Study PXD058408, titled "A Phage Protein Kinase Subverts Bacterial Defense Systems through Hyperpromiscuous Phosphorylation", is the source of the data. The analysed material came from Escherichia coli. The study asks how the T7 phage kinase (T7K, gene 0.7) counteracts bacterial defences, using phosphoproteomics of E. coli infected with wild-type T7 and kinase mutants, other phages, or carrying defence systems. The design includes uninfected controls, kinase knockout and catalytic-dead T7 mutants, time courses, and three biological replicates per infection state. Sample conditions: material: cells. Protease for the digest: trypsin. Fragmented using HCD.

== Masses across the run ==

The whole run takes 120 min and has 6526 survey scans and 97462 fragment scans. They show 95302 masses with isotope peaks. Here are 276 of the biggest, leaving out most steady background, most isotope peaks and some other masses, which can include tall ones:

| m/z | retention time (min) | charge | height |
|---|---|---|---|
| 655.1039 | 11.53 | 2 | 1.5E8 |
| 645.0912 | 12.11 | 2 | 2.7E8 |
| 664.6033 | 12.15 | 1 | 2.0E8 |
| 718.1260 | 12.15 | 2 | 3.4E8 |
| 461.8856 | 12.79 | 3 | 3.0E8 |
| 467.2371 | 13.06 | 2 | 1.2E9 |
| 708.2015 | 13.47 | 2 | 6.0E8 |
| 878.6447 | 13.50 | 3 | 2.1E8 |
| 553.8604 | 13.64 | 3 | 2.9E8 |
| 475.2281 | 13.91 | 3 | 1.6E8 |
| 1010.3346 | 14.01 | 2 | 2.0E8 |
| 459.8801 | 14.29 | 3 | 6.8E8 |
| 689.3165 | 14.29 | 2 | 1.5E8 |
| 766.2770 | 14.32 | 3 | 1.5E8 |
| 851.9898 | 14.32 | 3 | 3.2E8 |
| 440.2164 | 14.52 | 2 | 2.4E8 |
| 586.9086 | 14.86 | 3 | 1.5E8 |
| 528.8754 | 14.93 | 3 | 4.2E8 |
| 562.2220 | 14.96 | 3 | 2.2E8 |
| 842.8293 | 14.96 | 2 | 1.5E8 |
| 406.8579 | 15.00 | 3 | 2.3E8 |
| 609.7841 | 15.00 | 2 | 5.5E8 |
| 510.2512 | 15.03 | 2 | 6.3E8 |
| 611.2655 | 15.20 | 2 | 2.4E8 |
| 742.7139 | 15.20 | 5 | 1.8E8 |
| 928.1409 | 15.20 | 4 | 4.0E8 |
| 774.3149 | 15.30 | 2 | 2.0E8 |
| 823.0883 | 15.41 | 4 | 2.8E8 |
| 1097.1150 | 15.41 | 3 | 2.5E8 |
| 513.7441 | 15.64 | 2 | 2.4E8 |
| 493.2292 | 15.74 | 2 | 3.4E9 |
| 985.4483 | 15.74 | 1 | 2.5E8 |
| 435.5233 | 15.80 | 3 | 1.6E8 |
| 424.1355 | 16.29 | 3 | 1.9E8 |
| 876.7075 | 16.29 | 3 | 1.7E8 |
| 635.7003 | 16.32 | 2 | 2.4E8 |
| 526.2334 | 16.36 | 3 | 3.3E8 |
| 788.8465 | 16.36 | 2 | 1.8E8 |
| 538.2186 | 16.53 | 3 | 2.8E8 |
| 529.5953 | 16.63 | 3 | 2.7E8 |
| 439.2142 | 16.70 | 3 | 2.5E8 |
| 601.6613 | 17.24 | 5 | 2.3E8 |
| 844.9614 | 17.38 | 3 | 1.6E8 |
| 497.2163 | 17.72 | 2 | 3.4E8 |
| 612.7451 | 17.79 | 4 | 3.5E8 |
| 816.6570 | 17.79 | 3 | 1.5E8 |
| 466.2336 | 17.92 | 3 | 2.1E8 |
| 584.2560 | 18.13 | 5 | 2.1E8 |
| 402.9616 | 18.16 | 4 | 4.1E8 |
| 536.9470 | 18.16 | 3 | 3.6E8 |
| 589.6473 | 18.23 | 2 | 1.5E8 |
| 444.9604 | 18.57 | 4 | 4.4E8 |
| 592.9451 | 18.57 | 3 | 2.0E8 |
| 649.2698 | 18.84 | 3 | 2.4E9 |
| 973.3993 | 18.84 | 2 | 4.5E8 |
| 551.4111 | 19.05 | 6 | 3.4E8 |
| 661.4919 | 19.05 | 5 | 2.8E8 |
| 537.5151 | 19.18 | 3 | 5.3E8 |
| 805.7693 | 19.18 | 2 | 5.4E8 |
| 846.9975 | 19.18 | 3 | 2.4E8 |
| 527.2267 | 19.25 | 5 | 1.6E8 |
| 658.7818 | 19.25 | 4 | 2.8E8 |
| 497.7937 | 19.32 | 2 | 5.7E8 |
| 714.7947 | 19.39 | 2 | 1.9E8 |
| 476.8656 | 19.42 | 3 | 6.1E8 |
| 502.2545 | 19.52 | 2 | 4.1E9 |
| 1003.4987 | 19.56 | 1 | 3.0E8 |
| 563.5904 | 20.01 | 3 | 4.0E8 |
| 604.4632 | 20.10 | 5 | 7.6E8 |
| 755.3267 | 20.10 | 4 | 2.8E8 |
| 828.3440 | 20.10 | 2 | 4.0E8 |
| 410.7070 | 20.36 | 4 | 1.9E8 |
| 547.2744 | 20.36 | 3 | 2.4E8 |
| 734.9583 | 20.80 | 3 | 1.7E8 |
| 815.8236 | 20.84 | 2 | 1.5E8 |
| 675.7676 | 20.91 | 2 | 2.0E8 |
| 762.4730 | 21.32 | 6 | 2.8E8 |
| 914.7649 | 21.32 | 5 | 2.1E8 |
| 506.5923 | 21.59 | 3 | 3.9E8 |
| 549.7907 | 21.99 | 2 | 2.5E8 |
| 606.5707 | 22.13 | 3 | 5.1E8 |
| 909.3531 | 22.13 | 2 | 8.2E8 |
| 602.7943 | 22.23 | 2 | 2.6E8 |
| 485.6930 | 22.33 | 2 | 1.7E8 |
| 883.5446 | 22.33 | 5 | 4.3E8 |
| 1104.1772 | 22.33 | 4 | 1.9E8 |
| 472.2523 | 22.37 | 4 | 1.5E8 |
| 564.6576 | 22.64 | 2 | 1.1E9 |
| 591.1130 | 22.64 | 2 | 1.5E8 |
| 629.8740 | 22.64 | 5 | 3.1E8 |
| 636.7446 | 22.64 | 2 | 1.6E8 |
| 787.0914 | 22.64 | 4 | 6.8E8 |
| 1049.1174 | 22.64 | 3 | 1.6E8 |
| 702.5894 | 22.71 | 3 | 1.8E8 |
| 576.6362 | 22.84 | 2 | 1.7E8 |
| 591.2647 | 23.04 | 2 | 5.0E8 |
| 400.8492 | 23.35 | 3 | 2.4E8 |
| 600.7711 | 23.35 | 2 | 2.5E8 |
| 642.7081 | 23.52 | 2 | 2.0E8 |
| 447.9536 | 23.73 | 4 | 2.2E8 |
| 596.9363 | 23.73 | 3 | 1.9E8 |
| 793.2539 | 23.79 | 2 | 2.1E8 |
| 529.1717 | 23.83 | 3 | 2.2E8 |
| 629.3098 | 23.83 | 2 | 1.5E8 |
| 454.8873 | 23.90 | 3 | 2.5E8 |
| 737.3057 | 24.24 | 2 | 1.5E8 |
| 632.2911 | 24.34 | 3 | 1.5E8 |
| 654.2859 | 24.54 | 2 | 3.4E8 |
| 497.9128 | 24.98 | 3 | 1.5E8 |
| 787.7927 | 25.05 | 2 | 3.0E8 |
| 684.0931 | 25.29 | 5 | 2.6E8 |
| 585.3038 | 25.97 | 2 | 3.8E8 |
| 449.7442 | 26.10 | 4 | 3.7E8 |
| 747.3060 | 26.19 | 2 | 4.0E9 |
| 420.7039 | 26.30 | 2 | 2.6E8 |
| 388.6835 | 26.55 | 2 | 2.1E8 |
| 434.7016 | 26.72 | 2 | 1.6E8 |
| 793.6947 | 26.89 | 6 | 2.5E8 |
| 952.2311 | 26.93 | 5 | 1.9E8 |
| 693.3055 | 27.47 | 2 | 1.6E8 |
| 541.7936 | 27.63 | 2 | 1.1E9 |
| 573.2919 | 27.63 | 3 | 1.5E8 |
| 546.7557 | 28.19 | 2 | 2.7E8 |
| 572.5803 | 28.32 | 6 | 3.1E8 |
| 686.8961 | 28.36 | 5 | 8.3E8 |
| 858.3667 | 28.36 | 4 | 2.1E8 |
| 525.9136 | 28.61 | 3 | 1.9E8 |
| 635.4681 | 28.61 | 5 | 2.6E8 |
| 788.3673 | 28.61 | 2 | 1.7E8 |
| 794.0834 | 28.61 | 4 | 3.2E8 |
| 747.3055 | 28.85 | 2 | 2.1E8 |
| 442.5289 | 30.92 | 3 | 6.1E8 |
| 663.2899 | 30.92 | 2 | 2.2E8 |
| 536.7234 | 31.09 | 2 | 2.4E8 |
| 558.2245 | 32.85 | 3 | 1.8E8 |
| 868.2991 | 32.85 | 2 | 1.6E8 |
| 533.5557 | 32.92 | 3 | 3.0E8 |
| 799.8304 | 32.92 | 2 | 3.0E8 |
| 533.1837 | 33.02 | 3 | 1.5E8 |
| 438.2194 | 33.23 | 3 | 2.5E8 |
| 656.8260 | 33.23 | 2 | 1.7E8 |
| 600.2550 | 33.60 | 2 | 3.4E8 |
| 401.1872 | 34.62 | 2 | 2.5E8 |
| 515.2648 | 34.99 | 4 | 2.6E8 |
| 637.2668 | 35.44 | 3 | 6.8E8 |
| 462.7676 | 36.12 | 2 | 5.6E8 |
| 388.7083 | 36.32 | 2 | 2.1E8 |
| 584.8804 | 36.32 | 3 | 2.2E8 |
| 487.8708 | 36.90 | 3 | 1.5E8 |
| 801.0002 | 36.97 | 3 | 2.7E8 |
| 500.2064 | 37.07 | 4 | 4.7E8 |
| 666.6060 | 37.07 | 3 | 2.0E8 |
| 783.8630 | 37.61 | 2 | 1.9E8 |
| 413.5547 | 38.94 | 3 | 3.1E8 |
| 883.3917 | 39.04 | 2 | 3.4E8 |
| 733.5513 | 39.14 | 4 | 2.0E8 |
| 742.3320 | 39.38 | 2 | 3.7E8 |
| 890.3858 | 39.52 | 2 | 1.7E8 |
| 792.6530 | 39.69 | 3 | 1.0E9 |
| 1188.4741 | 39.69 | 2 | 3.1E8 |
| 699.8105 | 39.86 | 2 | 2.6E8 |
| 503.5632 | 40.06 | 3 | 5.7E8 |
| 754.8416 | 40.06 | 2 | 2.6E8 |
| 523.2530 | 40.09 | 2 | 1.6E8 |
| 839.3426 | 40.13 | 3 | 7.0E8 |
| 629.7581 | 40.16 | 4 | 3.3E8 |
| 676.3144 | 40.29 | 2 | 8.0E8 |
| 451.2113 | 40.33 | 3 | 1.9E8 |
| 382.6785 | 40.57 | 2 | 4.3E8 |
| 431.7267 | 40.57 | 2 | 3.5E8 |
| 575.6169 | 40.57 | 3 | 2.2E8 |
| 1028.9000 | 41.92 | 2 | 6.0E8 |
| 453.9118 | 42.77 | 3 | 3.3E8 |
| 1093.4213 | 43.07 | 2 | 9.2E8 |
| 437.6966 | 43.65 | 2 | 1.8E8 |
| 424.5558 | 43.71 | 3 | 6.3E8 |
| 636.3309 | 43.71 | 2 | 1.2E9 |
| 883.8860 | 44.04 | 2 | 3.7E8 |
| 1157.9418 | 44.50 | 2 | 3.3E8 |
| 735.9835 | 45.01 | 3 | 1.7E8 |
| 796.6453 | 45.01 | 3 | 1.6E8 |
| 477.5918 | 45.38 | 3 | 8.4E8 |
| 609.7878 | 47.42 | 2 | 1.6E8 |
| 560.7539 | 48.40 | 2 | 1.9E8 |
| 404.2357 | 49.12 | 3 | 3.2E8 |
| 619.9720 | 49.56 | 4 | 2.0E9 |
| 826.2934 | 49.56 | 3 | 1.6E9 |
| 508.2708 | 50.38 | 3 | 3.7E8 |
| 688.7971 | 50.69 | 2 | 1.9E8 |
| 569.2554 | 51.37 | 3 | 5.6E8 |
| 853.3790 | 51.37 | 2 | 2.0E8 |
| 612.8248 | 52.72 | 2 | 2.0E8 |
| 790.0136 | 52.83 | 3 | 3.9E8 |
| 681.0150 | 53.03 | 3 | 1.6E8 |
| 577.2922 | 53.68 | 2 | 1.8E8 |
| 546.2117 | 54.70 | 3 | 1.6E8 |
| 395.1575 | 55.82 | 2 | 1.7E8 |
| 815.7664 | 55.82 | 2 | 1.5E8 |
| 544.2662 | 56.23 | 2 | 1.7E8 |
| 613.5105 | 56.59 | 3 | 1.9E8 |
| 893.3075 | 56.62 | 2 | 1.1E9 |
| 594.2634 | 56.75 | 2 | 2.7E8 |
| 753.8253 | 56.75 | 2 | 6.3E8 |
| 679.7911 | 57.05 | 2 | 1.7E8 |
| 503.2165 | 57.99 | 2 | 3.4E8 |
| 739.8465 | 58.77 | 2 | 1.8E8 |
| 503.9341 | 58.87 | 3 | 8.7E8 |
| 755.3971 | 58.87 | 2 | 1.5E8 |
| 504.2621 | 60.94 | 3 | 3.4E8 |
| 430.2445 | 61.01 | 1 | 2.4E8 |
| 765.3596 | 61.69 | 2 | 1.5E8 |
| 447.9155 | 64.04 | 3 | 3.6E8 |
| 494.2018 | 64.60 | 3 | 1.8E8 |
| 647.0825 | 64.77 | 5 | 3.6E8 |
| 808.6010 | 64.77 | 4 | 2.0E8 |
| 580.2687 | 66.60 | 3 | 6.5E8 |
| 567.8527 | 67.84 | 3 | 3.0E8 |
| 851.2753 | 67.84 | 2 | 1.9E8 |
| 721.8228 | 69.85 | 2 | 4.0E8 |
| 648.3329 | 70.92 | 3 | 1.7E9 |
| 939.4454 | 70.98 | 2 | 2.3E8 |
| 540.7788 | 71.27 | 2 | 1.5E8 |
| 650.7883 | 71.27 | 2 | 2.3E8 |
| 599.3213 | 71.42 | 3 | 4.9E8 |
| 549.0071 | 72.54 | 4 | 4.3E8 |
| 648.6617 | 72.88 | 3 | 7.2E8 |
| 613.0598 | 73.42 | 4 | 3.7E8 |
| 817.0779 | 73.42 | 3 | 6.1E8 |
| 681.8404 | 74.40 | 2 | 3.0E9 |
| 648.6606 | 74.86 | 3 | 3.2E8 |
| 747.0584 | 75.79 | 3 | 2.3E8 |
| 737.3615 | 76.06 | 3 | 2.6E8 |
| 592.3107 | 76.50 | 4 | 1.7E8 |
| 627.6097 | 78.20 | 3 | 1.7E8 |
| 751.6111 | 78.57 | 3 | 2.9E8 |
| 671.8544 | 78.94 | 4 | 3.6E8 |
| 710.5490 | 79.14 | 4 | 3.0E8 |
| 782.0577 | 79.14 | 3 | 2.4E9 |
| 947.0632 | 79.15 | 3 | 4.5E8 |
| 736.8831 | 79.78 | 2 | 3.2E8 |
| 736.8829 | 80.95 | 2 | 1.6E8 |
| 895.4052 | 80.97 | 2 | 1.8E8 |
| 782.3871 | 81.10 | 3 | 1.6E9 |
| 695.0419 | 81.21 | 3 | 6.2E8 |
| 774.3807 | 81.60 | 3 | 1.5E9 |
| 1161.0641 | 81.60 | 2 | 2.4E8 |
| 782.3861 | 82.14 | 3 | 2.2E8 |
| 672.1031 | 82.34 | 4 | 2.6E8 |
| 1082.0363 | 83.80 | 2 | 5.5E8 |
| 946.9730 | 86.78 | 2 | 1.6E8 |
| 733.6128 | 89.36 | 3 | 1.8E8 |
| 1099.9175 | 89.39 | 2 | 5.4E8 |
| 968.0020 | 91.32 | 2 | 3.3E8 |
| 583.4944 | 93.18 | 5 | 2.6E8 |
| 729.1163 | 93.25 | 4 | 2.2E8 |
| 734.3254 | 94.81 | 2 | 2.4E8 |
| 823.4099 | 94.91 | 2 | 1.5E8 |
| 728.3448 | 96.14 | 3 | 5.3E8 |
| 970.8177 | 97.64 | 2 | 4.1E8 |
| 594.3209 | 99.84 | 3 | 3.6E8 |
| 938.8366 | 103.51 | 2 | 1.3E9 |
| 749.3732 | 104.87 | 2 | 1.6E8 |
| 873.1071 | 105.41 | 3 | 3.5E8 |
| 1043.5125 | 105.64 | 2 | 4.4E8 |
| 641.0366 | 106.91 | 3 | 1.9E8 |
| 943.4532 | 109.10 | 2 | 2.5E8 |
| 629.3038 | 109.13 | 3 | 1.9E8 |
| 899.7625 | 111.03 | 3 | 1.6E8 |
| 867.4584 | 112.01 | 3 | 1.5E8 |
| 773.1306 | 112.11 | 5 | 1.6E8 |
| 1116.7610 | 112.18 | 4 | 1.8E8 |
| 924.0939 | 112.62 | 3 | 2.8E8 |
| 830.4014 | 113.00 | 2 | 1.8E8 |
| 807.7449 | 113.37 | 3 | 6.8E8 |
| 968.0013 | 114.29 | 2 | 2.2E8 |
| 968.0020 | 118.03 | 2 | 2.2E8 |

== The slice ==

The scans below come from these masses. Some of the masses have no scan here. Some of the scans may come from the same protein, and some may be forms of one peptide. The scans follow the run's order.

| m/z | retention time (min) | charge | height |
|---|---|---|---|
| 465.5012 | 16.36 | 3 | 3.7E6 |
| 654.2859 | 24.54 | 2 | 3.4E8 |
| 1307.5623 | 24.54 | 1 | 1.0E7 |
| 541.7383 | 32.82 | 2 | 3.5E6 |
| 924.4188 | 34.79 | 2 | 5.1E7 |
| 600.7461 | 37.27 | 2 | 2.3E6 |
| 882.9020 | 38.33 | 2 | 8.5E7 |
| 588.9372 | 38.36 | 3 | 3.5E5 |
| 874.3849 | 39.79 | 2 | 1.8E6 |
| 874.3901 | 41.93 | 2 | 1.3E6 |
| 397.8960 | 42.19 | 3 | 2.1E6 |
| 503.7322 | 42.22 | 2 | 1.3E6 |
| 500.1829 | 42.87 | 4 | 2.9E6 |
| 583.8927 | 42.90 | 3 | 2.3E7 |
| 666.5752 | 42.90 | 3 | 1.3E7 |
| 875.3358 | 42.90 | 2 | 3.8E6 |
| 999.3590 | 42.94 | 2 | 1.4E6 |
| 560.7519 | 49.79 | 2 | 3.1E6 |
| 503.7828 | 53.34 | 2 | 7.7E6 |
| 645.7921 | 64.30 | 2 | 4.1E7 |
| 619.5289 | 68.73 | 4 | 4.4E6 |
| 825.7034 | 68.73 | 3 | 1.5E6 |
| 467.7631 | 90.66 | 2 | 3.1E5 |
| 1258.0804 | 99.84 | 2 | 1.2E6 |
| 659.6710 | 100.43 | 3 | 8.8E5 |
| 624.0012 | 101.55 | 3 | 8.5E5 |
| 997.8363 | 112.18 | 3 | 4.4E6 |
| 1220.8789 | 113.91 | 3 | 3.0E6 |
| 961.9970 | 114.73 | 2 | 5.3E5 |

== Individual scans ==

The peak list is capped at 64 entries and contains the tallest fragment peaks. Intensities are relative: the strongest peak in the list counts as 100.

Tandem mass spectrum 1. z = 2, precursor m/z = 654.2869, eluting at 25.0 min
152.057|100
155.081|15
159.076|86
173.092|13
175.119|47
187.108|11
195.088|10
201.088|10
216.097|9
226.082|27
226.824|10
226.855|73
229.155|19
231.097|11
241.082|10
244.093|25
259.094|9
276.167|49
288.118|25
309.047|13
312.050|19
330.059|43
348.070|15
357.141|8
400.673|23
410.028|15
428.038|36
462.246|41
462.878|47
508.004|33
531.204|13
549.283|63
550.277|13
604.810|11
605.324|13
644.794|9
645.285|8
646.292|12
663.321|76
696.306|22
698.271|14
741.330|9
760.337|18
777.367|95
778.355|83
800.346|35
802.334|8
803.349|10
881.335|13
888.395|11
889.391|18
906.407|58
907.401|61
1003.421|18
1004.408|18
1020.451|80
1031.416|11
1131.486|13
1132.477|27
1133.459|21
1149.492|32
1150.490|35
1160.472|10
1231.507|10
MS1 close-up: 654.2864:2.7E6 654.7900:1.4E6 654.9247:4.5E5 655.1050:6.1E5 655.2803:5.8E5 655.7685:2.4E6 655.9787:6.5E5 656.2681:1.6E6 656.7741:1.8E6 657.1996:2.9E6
Identified fragments: 175.119 y1 | 276.167 y2 | 462.246 y3 | 549.283 y4 | 663.321 y5 | 777.367 y6 | 906.407 y7 | 1020.451 y8 | 1149.492 y9 | 159.076 b2 | 288.118 b3 | 531.204 b5 | 1133.459 b10 | 646.292 y5-NH3 | 760.337 y6-NH3 | 888.395 y7-H2O | 1003.421 y8-NH3 | 1131.486 y9-H2O | 1132.477 y9-NH3 | 645.285 precursor-H2O 2+ | 173.092 int(AE-CO) | 201.088 int(AE) | 216.097 int(EN-CO) | 226.082 int(EN-H2O) | 244.093 int(EN) | 1150.490 y9 M+1
Best candidate: SAENENNSWTR (confident)

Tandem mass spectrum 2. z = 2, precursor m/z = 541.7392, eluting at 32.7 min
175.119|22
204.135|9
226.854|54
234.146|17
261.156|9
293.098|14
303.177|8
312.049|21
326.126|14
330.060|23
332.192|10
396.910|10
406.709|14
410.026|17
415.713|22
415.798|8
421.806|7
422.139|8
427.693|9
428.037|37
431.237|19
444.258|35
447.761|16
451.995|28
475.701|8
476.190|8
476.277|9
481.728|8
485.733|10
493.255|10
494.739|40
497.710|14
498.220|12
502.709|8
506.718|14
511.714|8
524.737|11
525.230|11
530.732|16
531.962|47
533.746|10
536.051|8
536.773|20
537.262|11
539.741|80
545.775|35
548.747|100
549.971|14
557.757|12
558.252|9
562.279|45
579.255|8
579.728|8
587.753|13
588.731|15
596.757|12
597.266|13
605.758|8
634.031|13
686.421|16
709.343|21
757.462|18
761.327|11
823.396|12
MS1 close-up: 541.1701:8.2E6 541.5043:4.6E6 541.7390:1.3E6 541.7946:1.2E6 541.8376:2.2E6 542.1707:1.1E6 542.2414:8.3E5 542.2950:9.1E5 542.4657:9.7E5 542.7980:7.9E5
Identified fragments: 175.119 y1 | 303.177 y2 | 431.237 y3 | 562.279 y4 | 709.343 y5 | 823.396 y6
Best candidate: GSDNFMQQR (probable)

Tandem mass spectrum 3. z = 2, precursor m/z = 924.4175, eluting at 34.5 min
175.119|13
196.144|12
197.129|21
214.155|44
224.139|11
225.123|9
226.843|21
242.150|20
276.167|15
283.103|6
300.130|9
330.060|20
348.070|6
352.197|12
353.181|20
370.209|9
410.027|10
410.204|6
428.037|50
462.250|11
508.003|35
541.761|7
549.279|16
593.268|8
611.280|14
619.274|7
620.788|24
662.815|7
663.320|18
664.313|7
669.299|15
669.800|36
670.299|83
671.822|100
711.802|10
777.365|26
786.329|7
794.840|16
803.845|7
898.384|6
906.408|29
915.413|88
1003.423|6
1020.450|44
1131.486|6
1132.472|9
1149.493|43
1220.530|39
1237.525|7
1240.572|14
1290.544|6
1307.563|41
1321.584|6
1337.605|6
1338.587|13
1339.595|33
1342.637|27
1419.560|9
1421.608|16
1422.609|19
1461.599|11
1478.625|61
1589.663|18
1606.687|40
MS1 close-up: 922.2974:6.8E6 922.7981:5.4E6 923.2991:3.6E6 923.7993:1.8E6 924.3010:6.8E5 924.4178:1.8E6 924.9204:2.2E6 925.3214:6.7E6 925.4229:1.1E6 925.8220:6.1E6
Against scan 1, the neutral mass is about 540.26 Da heavier. The peaks in common include scan 1's y2, y3, y4, y5, y6, y7, y8 and y9.
Identified fragments: 175.119 y1 | 276.167 y2 | 462.250 y3 | 549.279 y4 | 663.320 y5 | 777.365 y6 | 906.408 y7 | 1020.450 y8 | 1149.493 y9 | 1220.530 y10 | 1307.563 y11 | 1421.608 y12 | 1478.625 y13 | 1606.687 y14 | 803.845 y14 2+ | 242.150 b2 | 370.209 b3 | 1003.423 y8-NH3 | 1131.486 y9-H2O | 1132.472 y9-NH3 | 1290.544 y11-NH3 | 1461.599 y13-NH3 | 1589.663 y14-NH3 | 794.840 y14-H2O 2+ | 224.139 b2-H2O | 225.123 b2-NH3 | 352.197 b3-H2O | 353.181 b3-NH3 | 410.204 b4-NH3 | 611.280 b6-NH3 | 214.155 a2 | 915.413 precursor-H2O 2+ | 300.130 int(QGN) | 1422.609 y12 M+1
Best candidate: QIQGNSAENENNSWTR (confident)

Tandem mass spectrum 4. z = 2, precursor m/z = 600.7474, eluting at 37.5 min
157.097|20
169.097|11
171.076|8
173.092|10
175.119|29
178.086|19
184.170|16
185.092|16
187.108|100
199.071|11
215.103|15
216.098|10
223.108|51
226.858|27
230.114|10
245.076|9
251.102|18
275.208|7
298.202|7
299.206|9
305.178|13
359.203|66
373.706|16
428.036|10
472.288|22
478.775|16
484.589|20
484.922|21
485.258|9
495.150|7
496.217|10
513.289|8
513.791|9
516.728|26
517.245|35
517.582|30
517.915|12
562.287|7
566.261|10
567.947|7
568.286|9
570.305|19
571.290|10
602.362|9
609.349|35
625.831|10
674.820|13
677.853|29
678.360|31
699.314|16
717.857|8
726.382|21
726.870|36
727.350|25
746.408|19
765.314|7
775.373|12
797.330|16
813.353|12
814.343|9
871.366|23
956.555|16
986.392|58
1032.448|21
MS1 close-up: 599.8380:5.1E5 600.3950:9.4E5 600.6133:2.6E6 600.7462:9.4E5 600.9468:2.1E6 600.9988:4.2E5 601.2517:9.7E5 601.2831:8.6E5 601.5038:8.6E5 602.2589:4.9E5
Identified fragments: 175.119 y1 | 699.314 y5 | 814.343 y6 | 871.366 y7 | 986.392 y8 | 215.103 b2 | 187.108 a2
Best candidate: DVDGDQ[Deamidated]TYMR (probable)

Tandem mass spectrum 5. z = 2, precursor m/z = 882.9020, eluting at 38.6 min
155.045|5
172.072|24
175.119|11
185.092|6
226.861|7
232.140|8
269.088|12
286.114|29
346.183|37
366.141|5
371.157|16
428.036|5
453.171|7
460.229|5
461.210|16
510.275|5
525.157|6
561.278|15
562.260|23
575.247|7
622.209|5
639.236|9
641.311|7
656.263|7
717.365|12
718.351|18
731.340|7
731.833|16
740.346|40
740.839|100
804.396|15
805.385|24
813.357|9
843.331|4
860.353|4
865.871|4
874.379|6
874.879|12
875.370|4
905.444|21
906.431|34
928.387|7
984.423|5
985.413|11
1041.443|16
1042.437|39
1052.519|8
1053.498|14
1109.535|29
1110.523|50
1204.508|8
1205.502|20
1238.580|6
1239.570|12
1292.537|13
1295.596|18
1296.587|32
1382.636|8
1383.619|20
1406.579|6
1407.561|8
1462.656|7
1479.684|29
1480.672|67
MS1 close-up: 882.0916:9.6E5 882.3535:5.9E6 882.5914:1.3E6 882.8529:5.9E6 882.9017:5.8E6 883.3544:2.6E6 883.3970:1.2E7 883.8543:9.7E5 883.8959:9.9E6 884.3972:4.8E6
Identified fragments: 175.119 y1 | 232.140 y2 | 346.183 y3 | 460.229 y4 | 561.278 y5 | 717.365 y7 | 804.396 y8 | 905.444 y9 | 1052.519 y10 | 1109.535 y11 | 1238.580 y12 | 1295.596 y13 | 1382.636 y14 | 1479.684 y15 | 740.346 y15 2+ | 172.072 b2 | 286.114 b3 | 656.263 b7 | 860.353 b9 | 1462.656 y15-NH3 | 731.340 y15-H2O 2+ | 731.833 y15-NH3 2+ | 155.045 b2-NH3 | 269.088 b3-NH3 | 366.141 b4-NH3 | 453.171 b5-NH3 | 639.236 b7-NH3 | 843.331 b9-NH3 | 874.379 precursor-NH3 2+ | 371.157 int(PSGE) | 575.247 int(PSGEGF) | 874.879 precursor-NH3 2+ M+1
Best candidate: NGNPSGEGFTSGVTNNGR (confident)

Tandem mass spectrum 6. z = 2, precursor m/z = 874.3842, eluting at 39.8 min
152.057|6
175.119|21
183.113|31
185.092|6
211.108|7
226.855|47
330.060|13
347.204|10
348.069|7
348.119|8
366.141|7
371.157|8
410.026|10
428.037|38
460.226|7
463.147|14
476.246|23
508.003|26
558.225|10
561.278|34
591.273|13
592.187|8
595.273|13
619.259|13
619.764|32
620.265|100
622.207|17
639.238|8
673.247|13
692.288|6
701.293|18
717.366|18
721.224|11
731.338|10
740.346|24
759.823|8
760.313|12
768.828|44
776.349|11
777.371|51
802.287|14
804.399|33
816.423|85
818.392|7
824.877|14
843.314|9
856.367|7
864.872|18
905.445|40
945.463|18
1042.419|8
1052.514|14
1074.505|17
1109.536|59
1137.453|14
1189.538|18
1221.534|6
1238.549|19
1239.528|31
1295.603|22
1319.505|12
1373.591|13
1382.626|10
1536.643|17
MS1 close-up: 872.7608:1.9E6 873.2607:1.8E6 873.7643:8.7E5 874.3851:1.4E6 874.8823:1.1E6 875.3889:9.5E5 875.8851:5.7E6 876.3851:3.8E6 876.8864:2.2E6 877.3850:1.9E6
Identified fragments: 175.119 y1 | 460.226 y4 | 561.278 y5 | 717.366 y7 | 804.399 y8 | 905.445 y9 | 1052.514 y10 | 1109.536 y11 | 1295.603 y13 | 1382.626 y14 | 740.346 y15 2+ | 366.141 b4 | 639.238 b7 | 731.338 y15-H2O 2+ | 622.207 b7-NH3 | 371.157 int(PSGE)
Best candidate: N[Ammonia-loss]GNPSGEGFTSGVTNNGR (unlikely); else NGN[Ammonia-loss]PSGEGFTSGVTNNGR (unlikely)
The fragments leave the site open.

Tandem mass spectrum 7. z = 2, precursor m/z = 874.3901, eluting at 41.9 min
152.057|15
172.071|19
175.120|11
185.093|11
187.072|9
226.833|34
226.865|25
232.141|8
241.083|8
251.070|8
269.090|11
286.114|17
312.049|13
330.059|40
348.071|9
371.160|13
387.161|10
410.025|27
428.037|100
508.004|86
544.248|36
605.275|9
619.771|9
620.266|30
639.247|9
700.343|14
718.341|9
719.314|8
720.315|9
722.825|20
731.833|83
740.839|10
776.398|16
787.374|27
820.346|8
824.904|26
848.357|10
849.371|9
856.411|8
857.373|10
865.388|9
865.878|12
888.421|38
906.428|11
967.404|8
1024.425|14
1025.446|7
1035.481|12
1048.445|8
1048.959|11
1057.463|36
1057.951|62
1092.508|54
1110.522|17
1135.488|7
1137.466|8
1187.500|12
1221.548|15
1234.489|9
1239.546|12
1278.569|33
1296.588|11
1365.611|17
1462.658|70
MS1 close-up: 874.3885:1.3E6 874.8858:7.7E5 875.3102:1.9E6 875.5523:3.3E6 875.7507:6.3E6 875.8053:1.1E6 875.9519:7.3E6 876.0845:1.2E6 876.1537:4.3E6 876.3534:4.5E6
Identified fragments: 175.120 y1 | 232.141 y2 | 544.248 y5 | 700.343 y7 | 787.374 y8 | 888.421 y9 | 1035.481 y10 | 1092.508 y11 | 1221.548 y12 | 1278.569 y13 | 1365.611 y14 | 1462.658 y15 | 731.833 y15 2+ | 172.071 b2 | 286.114 b3 | 1048.445 b11 | 722.825 y15-H2O 2+ | 269.090 b3-NH3 | 639.247 b7-NH3 | 1187.500 b13-NH3 | 865.388 precursor-H2O 2+ | 865.878 precursor-NH3 2+ | 185.093 int(PS) | 187.072 int(GE)
Best candidate: NGNPSGEGFTSGVTN[Ammonia-loss]NGR (unlikely); else NGNPSGEGFTSGVTNN[Ammonia-loss]GR (unlikely)
The fragments leave the site open.

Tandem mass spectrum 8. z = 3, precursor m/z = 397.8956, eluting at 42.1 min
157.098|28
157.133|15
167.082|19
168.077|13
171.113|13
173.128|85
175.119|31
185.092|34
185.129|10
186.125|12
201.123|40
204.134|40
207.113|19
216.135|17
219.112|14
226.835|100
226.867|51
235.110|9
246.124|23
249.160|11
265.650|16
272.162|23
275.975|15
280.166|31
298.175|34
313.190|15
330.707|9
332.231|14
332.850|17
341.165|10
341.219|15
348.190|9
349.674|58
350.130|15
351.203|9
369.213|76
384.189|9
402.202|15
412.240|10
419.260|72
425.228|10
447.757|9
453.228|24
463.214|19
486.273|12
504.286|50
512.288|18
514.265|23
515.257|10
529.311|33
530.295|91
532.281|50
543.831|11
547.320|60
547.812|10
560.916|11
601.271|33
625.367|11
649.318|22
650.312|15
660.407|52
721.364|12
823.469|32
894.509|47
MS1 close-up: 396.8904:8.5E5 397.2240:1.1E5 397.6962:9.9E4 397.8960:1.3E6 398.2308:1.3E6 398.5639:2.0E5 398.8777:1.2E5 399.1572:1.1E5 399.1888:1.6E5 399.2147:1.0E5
Identified fragments: 204.134 y2 | 332.231 y3 | 419.260 y4 | 547.320 y5 | 660.407 y6 | 330.707 y6 2+ | 823.469 y7 | 412.240 y7 2+ | 894.509 y8 | 447.757 y8 2+ | 547.812 y10 2+ | 185.092 b2 | 298.175 b3 | 369.213 b4 | 532.281 b5 | 186.125 y2-H2O | 529.311 y5-H2O | 530.295 y5-NH3 | 265.650 y5-NH3 2+ | 167.082 b2-H2O | 280.166 b3-H2O | 351.203 b4-H2O | 514.265 b5-H2O | 486.273 b9-NH3 2+ | 157.098 a2 | 341.219 a4 | 504.286 a5 | 157.133 int(LA-CO) | 173.128 int(SL-CO) | 185.129 int(LA) | 201.123 int(SL) | 207.113 int(AY-CO) | 216.135 int(SK) | 235.110 int(AY) | 272.162 int(SLA) | 348.190 int(LAY)
Best candidate: PSLAYLQSKGK (confident)

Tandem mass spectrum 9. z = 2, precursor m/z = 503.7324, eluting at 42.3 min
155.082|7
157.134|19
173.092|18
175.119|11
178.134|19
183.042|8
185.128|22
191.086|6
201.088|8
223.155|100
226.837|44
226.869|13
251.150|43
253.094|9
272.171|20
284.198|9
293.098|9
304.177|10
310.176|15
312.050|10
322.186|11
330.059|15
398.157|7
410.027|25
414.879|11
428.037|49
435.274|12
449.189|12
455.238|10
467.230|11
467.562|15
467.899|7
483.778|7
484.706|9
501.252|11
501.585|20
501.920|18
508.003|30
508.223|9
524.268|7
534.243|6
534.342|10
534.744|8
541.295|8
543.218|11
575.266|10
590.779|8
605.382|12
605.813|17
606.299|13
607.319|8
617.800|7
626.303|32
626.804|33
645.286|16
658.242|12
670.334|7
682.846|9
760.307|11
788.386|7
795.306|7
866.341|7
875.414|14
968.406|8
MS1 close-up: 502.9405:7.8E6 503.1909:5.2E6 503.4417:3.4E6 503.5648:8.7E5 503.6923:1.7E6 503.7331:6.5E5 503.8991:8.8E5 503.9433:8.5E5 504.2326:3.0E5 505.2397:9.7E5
Identified fragments: 310.176 y2 | 524.268 y4 | 788.386 y6 | 875.414 y7 | 191.086 a2
Best candidate: MSTYVDYK (likely)

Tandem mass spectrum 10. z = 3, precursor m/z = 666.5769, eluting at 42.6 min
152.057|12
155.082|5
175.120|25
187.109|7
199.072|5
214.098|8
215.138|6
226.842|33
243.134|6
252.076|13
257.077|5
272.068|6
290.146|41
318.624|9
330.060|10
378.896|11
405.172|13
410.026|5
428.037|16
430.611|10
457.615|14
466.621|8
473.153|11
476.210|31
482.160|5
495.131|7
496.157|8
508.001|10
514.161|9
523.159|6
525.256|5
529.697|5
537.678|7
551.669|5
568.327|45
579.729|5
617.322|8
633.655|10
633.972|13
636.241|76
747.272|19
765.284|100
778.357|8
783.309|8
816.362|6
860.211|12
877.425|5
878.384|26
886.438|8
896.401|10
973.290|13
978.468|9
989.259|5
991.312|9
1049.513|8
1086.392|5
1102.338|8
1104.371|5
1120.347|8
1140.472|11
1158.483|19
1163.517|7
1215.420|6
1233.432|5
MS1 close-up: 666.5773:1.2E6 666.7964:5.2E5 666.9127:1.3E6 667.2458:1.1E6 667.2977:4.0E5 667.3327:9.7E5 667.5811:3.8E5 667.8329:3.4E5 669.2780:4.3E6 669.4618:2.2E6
Identified fragments: 175.120 y1 | 290.146 y2 | 405.172 y3 | 476.210 y4 | 636.241 y5 | 318.624 y5 2+ | 765.284 y6 | 1120.347 b7 | 1233.432 b8 | 747.272 y6-H2O | 272.068 b2-H2O | 989.259 b6-H2O | 495.131 b6-H2O 2+ | 1102.338 b7-H2O | 551.669 b7-H2O 2+ | 1215.420 b8-H2O | 215.138 int(LE-CO) | 243.134 int(LE)
Best candidate: EC[Carbamidomethyl]C[Glutathione]HGDLLEC[Carbamidomethyl]ADDR (probable)

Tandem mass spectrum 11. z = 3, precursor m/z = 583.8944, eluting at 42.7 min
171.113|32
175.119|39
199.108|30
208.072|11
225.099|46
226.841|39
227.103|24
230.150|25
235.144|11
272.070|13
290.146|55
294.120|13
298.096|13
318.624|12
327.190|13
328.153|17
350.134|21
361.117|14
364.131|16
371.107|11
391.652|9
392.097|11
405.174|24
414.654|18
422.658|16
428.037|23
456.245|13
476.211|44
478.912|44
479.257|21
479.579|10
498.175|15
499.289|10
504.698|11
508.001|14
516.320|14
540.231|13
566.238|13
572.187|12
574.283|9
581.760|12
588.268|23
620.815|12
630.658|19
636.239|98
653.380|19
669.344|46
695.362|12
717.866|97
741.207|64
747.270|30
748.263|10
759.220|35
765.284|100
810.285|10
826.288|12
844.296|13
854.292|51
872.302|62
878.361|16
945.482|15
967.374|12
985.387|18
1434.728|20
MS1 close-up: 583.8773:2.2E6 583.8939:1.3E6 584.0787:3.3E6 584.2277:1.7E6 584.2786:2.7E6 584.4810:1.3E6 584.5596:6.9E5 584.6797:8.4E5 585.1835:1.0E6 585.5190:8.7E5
Against scan 10, this peptide measures about 248.05 Da lighter. The peaks in common include that scan's y1, y2, y3, y4, y5, y5 2+ and y6. Moved by the same mass: that scan's b7 to 872.302, b8 to 985.387.
Identified fragments: 175.119 y1 | 290.146 y2 | 405.174 y3 | 476.211 y4 | 636.239 y5 | 318.624 y5 2+ | 765.284 y6 | 878.361 y7 | 759.220 b6 | 872.302 b7 | 985.387 b8 | 747.270 y6-H2O | 748.263 y6-NH3 | 272.070 b2-H2O | 741.207 b6-H2O | 371.107 b6-H2O 2+ | 854.292 b7-H2O | 967.374 b8-H2O | 298.096 int(C[Carbamidomethyl]H) | 361.117 int(EC[Carbamidomethyl]A)
Best candidate: EC[Carbamidomethyl]C[Carbamidomethyl]HGDLLEC[Carbamidomethyl]ADDR (confident)

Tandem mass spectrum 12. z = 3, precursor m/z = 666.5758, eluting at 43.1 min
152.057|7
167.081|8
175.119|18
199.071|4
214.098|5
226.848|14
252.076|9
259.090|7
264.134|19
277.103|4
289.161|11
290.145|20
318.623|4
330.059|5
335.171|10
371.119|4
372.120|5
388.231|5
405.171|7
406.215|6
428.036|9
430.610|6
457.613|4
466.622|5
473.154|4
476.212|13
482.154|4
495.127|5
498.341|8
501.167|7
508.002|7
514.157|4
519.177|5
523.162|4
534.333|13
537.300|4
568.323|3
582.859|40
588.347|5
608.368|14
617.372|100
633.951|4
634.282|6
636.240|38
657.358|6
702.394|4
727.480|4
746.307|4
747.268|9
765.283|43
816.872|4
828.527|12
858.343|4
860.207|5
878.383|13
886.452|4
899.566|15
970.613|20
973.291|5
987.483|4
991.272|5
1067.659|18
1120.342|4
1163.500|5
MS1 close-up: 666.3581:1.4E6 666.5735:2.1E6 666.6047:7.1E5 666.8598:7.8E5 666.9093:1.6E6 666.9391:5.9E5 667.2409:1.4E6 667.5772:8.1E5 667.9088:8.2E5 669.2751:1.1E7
The same precursor as scan 10. A modification may sit on another residue here, which would move the fragments between the two sites. Recurring here: scan 10's b7, y1, y2, y3, y4, y5, y5 2+ and y6.
Identified fragments: 175.119 y1 | 290.145 y2 | 405.171 y3 | 476.212 y4 | 636.240 y5 | 318.623 y5 2+ | 765.283 y6 | 1163.500 y10 | 1120.342 b7 | 747.268 y6-H2O | 495.127 b6-H2O 2+
Best candidate: EC[Glutathione]C[Carbamidomethyl]HGDLLEC[Carbamidomethyl]ADDR (probable)

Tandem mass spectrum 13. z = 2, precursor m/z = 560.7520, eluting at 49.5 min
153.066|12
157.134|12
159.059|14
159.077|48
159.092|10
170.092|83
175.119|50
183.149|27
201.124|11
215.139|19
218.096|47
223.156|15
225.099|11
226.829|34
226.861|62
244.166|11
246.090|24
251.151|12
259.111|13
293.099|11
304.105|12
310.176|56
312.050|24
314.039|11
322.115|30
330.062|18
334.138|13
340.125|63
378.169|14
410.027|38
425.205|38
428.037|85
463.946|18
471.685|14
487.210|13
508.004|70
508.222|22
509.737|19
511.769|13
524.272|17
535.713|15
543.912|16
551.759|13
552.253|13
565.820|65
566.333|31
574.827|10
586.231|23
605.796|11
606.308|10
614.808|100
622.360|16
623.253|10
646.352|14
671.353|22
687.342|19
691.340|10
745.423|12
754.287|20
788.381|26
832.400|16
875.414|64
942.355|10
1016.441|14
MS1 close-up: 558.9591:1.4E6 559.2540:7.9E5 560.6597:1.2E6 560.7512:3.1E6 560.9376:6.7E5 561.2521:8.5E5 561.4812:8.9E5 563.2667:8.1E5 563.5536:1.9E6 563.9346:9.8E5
Identified fragments: 310.176 y2 | 425.205 y3 | 524.272 y4 | 687.342 y5 | 788.381 y6 | 875.414 y7 | 246.090 b2 | 218.096 a2
Best candidate: NMSTYVDYK (confident)

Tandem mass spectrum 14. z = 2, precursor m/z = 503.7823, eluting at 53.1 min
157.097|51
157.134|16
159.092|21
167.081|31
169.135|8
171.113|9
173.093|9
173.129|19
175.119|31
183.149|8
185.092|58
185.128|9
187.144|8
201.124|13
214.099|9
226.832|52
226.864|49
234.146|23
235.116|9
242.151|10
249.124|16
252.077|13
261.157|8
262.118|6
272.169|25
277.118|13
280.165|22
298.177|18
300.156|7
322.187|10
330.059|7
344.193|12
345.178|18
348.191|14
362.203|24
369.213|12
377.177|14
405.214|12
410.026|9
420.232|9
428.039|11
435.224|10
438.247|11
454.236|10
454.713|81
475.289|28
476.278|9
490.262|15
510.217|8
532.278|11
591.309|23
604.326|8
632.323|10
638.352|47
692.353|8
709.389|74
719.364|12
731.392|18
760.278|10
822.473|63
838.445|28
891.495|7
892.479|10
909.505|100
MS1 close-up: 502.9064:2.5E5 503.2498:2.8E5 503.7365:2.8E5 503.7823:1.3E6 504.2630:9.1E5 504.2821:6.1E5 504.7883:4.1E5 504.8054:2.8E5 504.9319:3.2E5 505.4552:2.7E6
Against scan 8, the neutral mass is about 185.11 Da lighter. Recurring here: that scan's b2, b3, b4 and b5. Moved by the same mass: that scan's y4 to 234.146 (y2 here), y5 to 362.203 (y3 here), y6 to 475.289 (y4 here), y7 to 638.352 (y5 here), y8 to 709.389 (y6 here).
Identified fragments: 234.146 y2 | 362.203 y3 | 475.289 y4 | 638.352 y5 | 709.389 y6 | 822.473 y7 | 909.505 y8 | 185.092 b2 | 298.177 b3 | 369.213 b4 | 532.278 b5 | 344.193 y3-H2O | 345.178 y3-NH3 | 891.495 y8-H2O | 892.479 y8-NH3 | 167.081 b2-H2O | 280.165 b3-H2O | 157.097 a2 | 157.134 int(LA-CO) | 173.129 int(SL-CO) | 185.128 int(LA) | 201.124 int(SL) | 242.151 int(LQ) | 348.191 int(LAY) | 405.214 int(YLQ) | 435.224 int(SLAY)
Best candidate: PSLAYLQSK (confident)

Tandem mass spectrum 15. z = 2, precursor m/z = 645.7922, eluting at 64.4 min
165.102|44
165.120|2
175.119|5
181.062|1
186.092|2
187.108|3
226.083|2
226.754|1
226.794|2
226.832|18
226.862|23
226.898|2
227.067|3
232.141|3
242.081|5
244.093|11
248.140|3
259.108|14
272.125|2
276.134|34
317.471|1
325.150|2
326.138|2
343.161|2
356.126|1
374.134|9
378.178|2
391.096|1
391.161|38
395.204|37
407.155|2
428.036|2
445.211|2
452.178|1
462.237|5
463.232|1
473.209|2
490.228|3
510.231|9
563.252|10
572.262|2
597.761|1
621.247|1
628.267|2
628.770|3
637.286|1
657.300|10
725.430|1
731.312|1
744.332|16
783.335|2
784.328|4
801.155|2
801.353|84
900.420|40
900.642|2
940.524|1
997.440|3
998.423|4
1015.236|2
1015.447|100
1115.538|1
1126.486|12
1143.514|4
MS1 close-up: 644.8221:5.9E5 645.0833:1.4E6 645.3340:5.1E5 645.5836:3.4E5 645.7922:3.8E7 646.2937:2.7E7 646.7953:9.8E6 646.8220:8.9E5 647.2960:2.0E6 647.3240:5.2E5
Identified fragments: 175.119 y1 | 232.141 y2 | 395.204 y3 | 510.231 y4 | 657.300 y5 | 744.332 y6 | 801.353 y7 | 900.420 y8 | 1015.447 y9 | 1143.514 y10 | 572.262 y10 2+ | 276.134 b2 | 391.161 b3 | 490.228 b4 | 378.178 y3-NH3 | 784.328 y7-NH3 | 997.440 y9-H2O | 998.423 y9-NH3 | 1126.486 y10-NH3 | 563.252 y10-H2O 2+ | 259.108 b2-NH3 | 374.134 b3-NH3 | 248.140 a2 | 462.237 a4 | 244.093 int(QD) | 272.125 int(DVG) | 343.161 int(QDV) | 407.155 int(GSFD)
Best candidate: FQDVGSFDYGR (confident)

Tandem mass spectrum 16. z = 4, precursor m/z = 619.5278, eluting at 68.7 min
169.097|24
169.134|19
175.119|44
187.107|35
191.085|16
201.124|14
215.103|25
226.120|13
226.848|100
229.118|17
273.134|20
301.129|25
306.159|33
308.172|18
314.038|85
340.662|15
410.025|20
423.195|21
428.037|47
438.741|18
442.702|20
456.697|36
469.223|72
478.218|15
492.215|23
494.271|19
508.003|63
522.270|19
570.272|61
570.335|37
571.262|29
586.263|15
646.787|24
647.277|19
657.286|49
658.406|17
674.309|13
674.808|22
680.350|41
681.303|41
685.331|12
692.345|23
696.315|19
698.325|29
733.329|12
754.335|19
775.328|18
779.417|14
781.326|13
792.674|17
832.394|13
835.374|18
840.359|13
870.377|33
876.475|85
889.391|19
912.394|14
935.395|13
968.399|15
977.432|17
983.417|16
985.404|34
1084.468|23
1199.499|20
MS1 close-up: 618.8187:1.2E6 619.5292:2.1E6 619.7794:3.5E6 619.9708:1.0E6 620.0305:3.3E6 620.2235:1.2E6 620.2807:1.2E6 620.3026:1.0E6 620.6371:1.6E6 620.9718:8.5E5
Identified fragments: 175.119 y1 | 306.159 y2 | 469.223 y3 | 570.272 y4 | 698.325 y5 | 870.377 y7 | 985.404 y8 | 1084.468 y9 | 1199.499 y10 | 754.335 y19 3+ | 792.674 y20 3+ | 215.103 b2 | 522.270 b5 | 685.331 b6 | 832.394 b7 | 696.315 b12 2+ | 889.391 b16 2+ | 681.303 y5-NH3 | 340.662 y5-H2O 2+ | 187.107 a2 | 308.172 int(GLH) | 423.195 int(DGLH)
Best candidate: VDGLHYFSDNKDVDGDQTYMR (confident)
Probably co-isolated: SMEKPSDHAPVWATFR/3 at m/z 620.30, with 494.271 y4 | 680.350 y5 | 775.328 b7 | 779.417 y6 | 876.475 y7 | 912.394 b8

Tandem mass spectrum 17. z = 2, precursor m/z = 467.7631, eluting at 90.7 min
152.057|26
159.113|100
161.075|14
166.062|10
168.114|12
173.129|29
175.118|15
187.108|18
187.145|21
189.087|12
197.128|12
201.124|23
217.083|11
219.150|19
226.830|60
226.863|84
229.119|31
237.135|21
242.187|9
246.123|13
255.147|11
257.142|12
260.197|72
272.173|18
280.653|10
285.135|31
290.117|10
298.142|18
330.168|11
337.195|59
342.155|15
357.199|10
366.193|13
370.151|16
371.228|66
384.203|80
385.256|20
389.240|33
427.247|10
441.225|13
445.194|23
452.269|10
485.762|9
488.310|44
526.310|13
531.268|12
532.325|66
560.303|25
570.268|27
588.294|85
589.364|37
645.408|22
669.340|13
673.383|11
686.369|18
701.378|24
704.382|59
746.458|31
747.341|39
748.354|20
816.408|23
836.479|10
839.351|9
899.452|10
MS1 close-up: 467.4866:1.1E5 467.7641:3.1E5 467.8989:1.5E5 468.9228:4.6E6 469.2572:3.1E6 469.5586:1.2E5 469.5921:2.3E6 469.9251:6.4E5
Identified fragments: 175.118 y1 | 272.173 y2 | 385.256 y3 | 532.325 y4 | 645.408 y5 | 746.458 y6 | 290.117 b3 | 255.147 y2-NH3 | 161.075 a2
Best candidate: GMTLFLPR (probable)

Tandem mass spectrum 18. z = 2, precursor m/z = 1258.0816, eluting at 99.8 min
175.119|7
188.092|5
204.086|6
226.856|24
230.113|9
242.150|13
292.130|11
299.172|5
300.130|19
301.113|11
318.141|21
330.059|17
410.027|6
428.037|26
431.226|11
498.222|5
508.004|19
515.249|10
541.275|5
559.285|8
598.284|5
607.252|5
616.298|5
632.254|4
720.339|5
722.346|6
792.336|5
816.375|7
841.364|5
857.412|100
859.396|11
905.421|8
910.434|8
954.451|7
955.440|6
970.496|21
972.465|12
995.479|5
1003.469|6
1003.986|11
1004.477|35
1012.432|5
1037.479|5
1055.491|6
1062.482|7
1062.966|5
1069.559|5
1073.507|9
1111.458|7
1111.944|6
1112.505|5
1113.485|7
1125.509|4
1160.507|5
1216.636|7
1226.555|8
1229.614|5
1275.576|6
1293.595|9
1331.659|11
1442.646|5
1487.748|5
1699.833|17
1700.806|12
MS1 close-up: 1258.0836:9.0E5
Identified fragments: 318.141 y3 | 431.226 y4 | 559.285 y5 | 722.346 y6 | 1037.479 y8 | 1442.646 y12 | 515.249 b5 | 616.298 b6 | 859.396 b8 | 972.465 b9 | 1073.507 b10 | 1293.595 b12 | 300.130 y3-H2O | 301.113 y3-NH3 | 498.222 b5-NH3 | 598.284 b6-H2O | 841.364 b8-H2O | 954.451 b9-H2O | 955.440 b9-NH3 | 1055.491 b10-H2O | 1112.505 b11-H2O | 1113.485 b11-NH3 | 1275.576 b12-H2O | 299.172 int(IQG) | 607.252 int(QWEY)
Best candidate: GETQVTDQLTGYGQWEYQIQGN (confident)

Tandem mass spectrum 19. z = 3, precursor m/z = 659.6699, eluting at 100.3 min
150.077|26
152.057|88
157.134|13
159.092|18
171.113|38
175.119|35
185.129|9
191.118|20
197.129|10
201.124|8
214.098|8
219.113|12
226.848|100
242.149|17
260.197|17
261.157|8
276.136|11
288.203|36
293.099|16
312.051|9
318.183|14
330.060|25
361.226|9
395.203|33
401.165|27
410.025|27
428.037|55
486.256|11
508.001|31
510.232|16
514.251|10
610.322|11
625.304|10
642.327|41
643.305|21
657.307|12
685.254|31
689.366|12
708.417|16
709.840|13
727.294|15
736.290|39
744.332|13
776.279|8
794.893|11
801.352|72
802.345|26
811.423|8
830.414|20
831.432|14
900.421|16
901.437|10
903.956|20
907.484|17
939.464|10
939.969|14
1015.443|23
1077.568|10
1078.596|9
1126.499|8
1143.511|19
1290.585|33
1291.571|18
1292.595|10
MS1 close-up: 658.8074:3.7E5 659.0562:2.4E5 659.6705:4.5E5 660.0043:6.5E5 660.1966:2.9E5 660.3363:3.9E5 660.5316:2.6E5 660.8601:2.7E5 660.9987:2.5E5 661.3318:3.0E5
Compared with scan 15, the neutral mass is about 686.42 Da heavier. The peaks in common include scan 15's y3, y4, y5, y6, y7, y8, y9 and y10. Shifted by that mass: that scan's b3 to 1077.568 (b10 here).
Identified fragments: 175.119 y1 | 395.203 y3 | 510.232 y4 | 657.307 y5 | 744.332 y6 | 801.352 y7 | 900.421 y8 | 1015.443 y9 | 1143.511 y10 | 1290.585 y11 | 709.840 y12 2+ | 794.893 y14 2+ | 830.414 y15 2+ | 903.956 y16 2+ | 939.464 y17 2+ | 171.113 b2 | 318.183 b3 | 1077.568 b10 | 727.294 y6-NH3 | 1126.499 y10-NH3 | 242.149 int(AGL) | 276.136 int(FAG) | 939.969 y17 2+ M+1
Best candidate: VAFAGLKFQDVGSFDYGR (confident)

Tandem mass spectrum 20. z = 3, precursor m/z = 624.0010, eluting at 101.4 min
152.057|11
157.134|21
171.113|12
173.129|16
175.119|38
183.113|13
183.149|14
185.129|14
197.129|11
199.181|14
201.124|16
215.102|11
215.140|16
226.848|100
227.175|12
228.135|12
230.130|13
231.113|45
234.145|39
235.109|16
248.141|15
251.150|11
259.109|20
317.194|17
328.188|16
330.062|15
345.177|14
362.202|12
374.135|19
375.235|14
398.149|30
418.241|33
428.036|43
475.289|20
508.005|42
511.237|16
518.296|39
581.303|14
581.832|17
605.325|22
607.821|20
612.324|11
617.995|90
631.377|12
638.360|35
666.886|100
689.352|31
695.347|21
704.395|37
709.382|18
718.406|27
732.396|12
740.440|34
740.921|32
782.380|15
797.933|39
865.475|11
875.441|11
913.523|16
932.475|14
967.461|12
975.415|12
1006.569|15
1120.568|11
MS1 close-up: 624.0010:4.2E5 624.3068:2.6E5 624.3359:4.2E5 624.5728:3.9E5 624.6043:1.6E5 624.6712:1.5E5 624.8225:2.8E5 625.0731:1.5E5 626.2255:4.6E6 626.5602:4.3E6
Against scan 14, this peptide measures about 863.43 Da heavier. The peaks in common include that scan's y2, y3, y4, y5 and y6.
Identified fragments: 234.145 y2 | 362.202 y3 | 475.289 y4 | 638.360 y5 | 709.382 y6 | 1006.569 y9 | 581.832 y10 2+ | 666.886 y12 2+ | 797.933 y14 2+ | 581.303 b10 2+ | 345.177 y3-NH3 | 259.109 b2-NH3 | 374.135 b3-NH3 | 607.821 b11-H2O 2+ | 689.352 b12-H2O 2+ | 248.141 a2 | 617.995 precursor-H2O 3+
Best candidate: QFDFGLRPSLAYLQSK (confident)

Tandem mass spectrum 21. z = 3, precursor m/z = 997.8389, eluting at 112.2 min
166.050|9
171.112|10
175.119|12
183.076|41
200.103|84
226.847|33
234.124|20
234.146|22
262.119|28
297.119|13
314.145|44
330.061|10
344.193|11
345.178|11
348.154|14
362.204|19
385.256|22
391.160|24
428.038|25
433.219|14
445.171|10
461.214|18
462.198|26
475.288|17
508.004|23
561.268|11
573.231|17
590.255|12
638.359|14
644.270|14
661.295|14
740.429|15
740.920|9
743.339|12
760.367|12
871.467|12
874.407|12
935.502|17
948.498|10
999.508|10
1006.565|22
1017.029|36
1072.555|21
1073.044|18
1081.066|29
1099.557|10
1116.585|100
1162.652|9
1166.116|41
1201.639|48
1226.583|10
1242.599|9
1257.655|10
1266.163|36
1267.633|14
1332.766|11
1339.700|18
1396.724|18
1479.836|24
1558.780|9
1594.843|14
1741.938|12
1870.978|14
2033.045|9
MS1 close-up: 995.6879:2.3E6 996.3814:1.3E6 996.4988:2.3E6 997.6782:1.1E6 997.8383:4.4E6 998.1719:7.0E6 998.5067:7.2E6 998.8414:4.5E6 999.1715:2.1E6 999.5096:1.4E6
Against scan 20, the neutral mass is about 1121.51 Da heavier. Recurring here: scan 20's y2, y3, y4, y5 and y9.
Identified fragments: 234.146 y2 | 362.204 y3 | 475.288 y4 | 638.359 y5 | 1006.565 y9 | 1162.652 y10 | 1332.766 y12 | 1479.836 y13 | 740.429 y13 2+ | 1594.843 y14 | 1741.938 y15 | 871.467 y15 2+ | 935.502 y16 2+ | 2033.045 y17 | 1017.029 y17 2+ | 1081.066 y18 2+ | 1116.585 y19 2+ | 1166.116 y20 2+ | 1201.639 y21 2+ | 1266.163 y22 2+ | 1339.700 y23 2+ | 1396.724 y24 2+ | 200.103 b2 | 314.145 b3 | 461.214 b4 | 590.255 b5 | 661.295 b6 | 760.367 b7 | 344.193 y3-H2O | 345.178 y3-NH3 | 1072.555 y18-NH3 2+ | 1257.655 y22-NH3 2+ | 183.076 b2-NH3 | 297.119 b3-NH3 | 573.231 b5-NH3 | 644.270 b6-NH3 | 743.339 b7-NH3 | 433.219 a4 | 171.112 int(AV) | 234.124 int(NF-CO) | 262.119 int(NF) | 348.154 int(FEA) | 391.160 int(NFE) | 462.198 int(NFEA)
Best candidate: AQNFEAVAQYQFDFGLRPSLAYLQSK (confident)

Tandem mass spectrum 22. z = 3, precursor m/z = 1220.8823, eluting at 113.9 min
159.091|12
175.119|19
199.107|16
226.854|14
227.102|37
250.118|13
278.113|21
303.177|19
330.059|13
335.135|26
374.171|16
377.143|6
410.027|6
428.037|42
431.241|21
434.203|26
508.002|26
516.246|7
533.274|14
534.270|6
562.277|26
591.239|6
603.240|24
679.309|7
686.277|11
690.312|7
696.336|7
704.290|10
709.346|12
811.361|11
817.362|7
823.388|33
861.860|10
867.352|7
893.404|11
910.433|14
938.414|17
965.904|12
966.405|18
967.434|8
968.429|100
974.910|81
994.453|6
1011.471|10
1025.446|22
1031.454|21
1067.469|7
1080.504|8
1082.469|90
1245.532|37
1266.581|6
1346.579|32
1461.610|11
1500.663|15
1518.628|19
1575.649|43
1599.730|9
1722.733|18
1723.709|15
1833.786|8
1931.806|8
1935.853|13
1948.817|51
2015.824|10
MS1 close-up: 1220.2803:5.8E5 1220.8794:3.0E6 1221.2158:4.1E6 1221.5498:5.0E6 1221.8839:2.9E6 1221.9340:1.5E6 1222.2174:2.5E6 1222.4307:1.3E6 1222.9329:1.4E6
Relative to scan 2, this peptide measures about 2578.16 Da heavier. The peaks in common include scan 2's y1, y2, y4, y5 and y6.
Identified fragments: 175.119 y1 | 303.177 y2 | 562.277 y4 | 709.346 y5 | 823.388 y6 | 938.414 y7 | 1025.446 y8 | 1082.469 y9 | 1245.532 y10 | 1346.579 y11 | 1461.610 y12 | 1518.628 y13 | 1575.649 y14 | 861.860 y15 2+ | 1948.817 y17 | 974.910 y17 2+ | 1031.454 y18 2+ | 278.113 b2 | 335.135 b3 | 434.203 b4 | 533.274 b5 | 696.336 b6 | 811.361 b7 | 910.433 b8 | 1011.471 b9 | 1500.663 b13 | 1599.730 b14 | 965.904 y17-H2O 2+ | 966.405 y17-NH3 2+ | 516.246 b5-NH3 | 679.309 b6-NH3 | 893.404 b8-NH3 | 994.453 b9-NH3 | 1080.504 b10-H2O | 1266.581 b11-H2O | 250.118 a2 | 199.107 int(PE-CO) | 227.102 int(PE) | 374.171 int(PEF) | 377.143 int(DNF) | 603.240 int(PEFGGD) | 159.091 Imm-W
Best candidate: NYGVVYDVTSWTDVLPEFGGDTYGSDNFMQQR (confident)

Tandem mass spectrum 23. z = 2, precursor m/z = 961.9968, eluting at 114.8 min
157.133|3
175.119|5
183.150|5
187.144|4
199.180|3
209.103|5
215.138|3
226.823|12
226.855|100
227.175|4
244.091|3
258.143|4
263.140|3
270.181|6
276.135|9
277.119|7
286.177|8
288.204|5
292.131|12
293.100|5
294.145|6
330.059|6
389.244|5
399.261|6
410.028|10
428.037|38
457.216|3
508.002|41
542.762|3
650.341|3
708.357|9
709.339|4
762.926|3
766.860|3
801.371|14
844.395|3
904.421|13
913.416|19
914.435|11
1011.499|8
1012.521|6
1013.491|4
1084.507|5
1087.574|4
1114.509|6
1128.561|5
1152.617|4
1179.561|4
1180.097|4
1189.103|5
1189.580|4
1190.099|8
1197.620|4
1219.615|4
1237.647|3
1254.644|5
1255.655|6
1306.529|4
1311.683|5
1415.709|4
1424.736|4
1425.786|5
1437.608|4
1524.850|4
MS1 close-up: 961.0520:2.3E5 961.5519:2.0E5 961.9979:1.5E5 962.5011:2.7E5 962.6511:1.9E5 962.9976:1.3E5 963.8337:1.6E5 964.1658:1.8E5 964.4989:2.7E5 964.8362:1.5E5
Identified fragments: 294.145 y2 | 457.216 y3 | 244.091 b3 | 914.435 b9 | 1013.491 b10 | 1084.507 b11 | 1197.620 b12 | 1254.644 b13 | 276.135 y2-H2O | 277.119 y2-NH3 | 1255.655 b13 M+1
Best candidate: DAGINTDNIVALGLVYQF (probable)

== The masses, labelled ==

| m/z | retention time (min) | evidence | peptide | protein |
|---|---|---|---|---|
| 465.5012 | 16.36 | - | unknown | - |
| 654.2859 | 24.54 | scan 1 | SAENENNSWTR | ompC |
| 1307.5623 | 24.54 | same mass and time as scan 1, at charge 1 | SAENENNSWTR | ompC |
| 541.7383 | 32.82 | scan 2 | GSDNFMQQR | ompC |
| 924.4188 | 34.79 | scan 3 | QIQGNSAENENNSWTR | ompC |
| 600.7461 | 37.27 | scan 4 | DVDGDQ[Deamidated]TYMR | ompC |
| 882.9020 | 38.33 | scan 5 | NGNPSGEGFTSGVTNNGR | ompC |
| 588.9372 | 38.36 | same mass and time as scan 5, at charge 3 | NGNPSGEGFTSGVTNNGR | ompC |
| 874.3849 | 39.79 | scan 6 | N[Ammonia-loss]GNPSGEGFTSGVTNNGR (only a guess) | ompC, if the peptide is right |
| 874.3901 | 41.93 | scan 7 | NGNPSGEGFTSGVTN[Ammonia-loss]NGR (only a guess) | ompC, if the peptide is right |
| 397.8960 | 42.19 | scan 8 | PSLAYLQSKGK | ompC |
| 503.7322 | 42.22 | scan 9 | MSTYVDYK (uncertain) | ompC (or a close relative), if the peptide is right |
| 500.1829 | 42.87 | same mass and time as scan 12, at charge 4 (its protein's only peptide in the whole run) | EC[Glutathione]C[Carbamidomethyl]HGDLLEC[Carbamidomethyl]ADDR | ALB of Bos taurus, a contaminant (rests on one peptide) |
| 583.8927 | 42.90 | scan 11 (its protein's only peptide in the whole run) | EC[Carbamidomethyl]C[Carbamidomethyl]HGDLLEC[Carbamidomethyl]ADDR | ALB of Bos taurus, a contaminant (rests on one peptide) |
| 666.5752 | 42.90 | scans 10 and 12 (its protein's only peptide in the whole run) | EC[Glutathione]C[Carbamidomethyl]HGDLLEC[Carbamidomethyl]ADDR | ALB of Bos taurus, a contaminant (rests on one peptide) |
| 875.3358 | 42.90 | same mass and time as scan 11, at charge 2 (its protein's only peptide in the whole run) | EC[Carbamidomethyl]C[Carbamidomethyl]HGDLLEC[Carbamidomethyl]ADDR | ALB of Bos taurus, a contaminant (rests on one peptide) |
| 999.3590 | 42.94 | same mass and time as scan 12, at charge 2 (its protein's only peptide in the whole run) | EC[Glutathione]C[Carbamidomethyl]HGDLLEC[Carbamidomethyl]ADDR | ALB of Bos taurus, a contaminant (rests on one peptide) |
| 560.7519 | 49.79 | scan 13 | NMSTYVDYK | ompC (or a close relative) |
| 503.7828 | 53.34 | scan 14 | PSLAYLQSK | ompC |
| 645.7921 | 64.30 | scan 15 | FQDVGSFDYGR | ompC |
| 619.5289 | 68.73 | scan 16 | VDGLHYFSDNKDVDGDQTYMR | ompC |
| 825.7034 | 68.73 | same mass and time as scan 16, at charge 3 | VDGLHYFSDNKDVDGDQTYMR | ompC |
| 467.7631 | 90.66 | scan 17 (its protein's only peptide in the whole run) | GMTLFLPR | waaJ (rests on one peptide) |
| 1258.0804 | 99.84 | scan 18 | GETQVTDQLTGYGQWEYQIQGN | ompC |
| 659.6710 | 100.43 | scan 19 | VAFAGLKFQDVGSFDYGR | ompC |
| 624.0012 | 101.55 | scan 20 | QFDFGLRPSLAYLQSK | ompC |
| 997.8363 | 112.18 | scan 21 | AQNFEAVAQYQFDFGLRPSLAYLQSK | ompC |
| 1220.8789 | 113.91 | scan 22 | NYGVVYDVTSWTDVLPEFGGDTYGSDNFMQQR | ompC |
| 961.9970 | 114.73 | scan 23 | DAGINTDNIVALGLVYQF | ompC |

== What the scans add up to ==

- Scans 1, 2, 3, 4, 5, 8, 13, 14, 15, 16, 18, 19, 20, 21, 22 and 23: 16 peptides of Outer membrane porin C (ompC, P06996). These scans cover residues 38-58, 63-145, 174-191, 277-304, 330-338 and 350-367 of its 367 residues. 1 of the peptides could also come from a close relative. Scans 6, 7 and 9 may belong here too.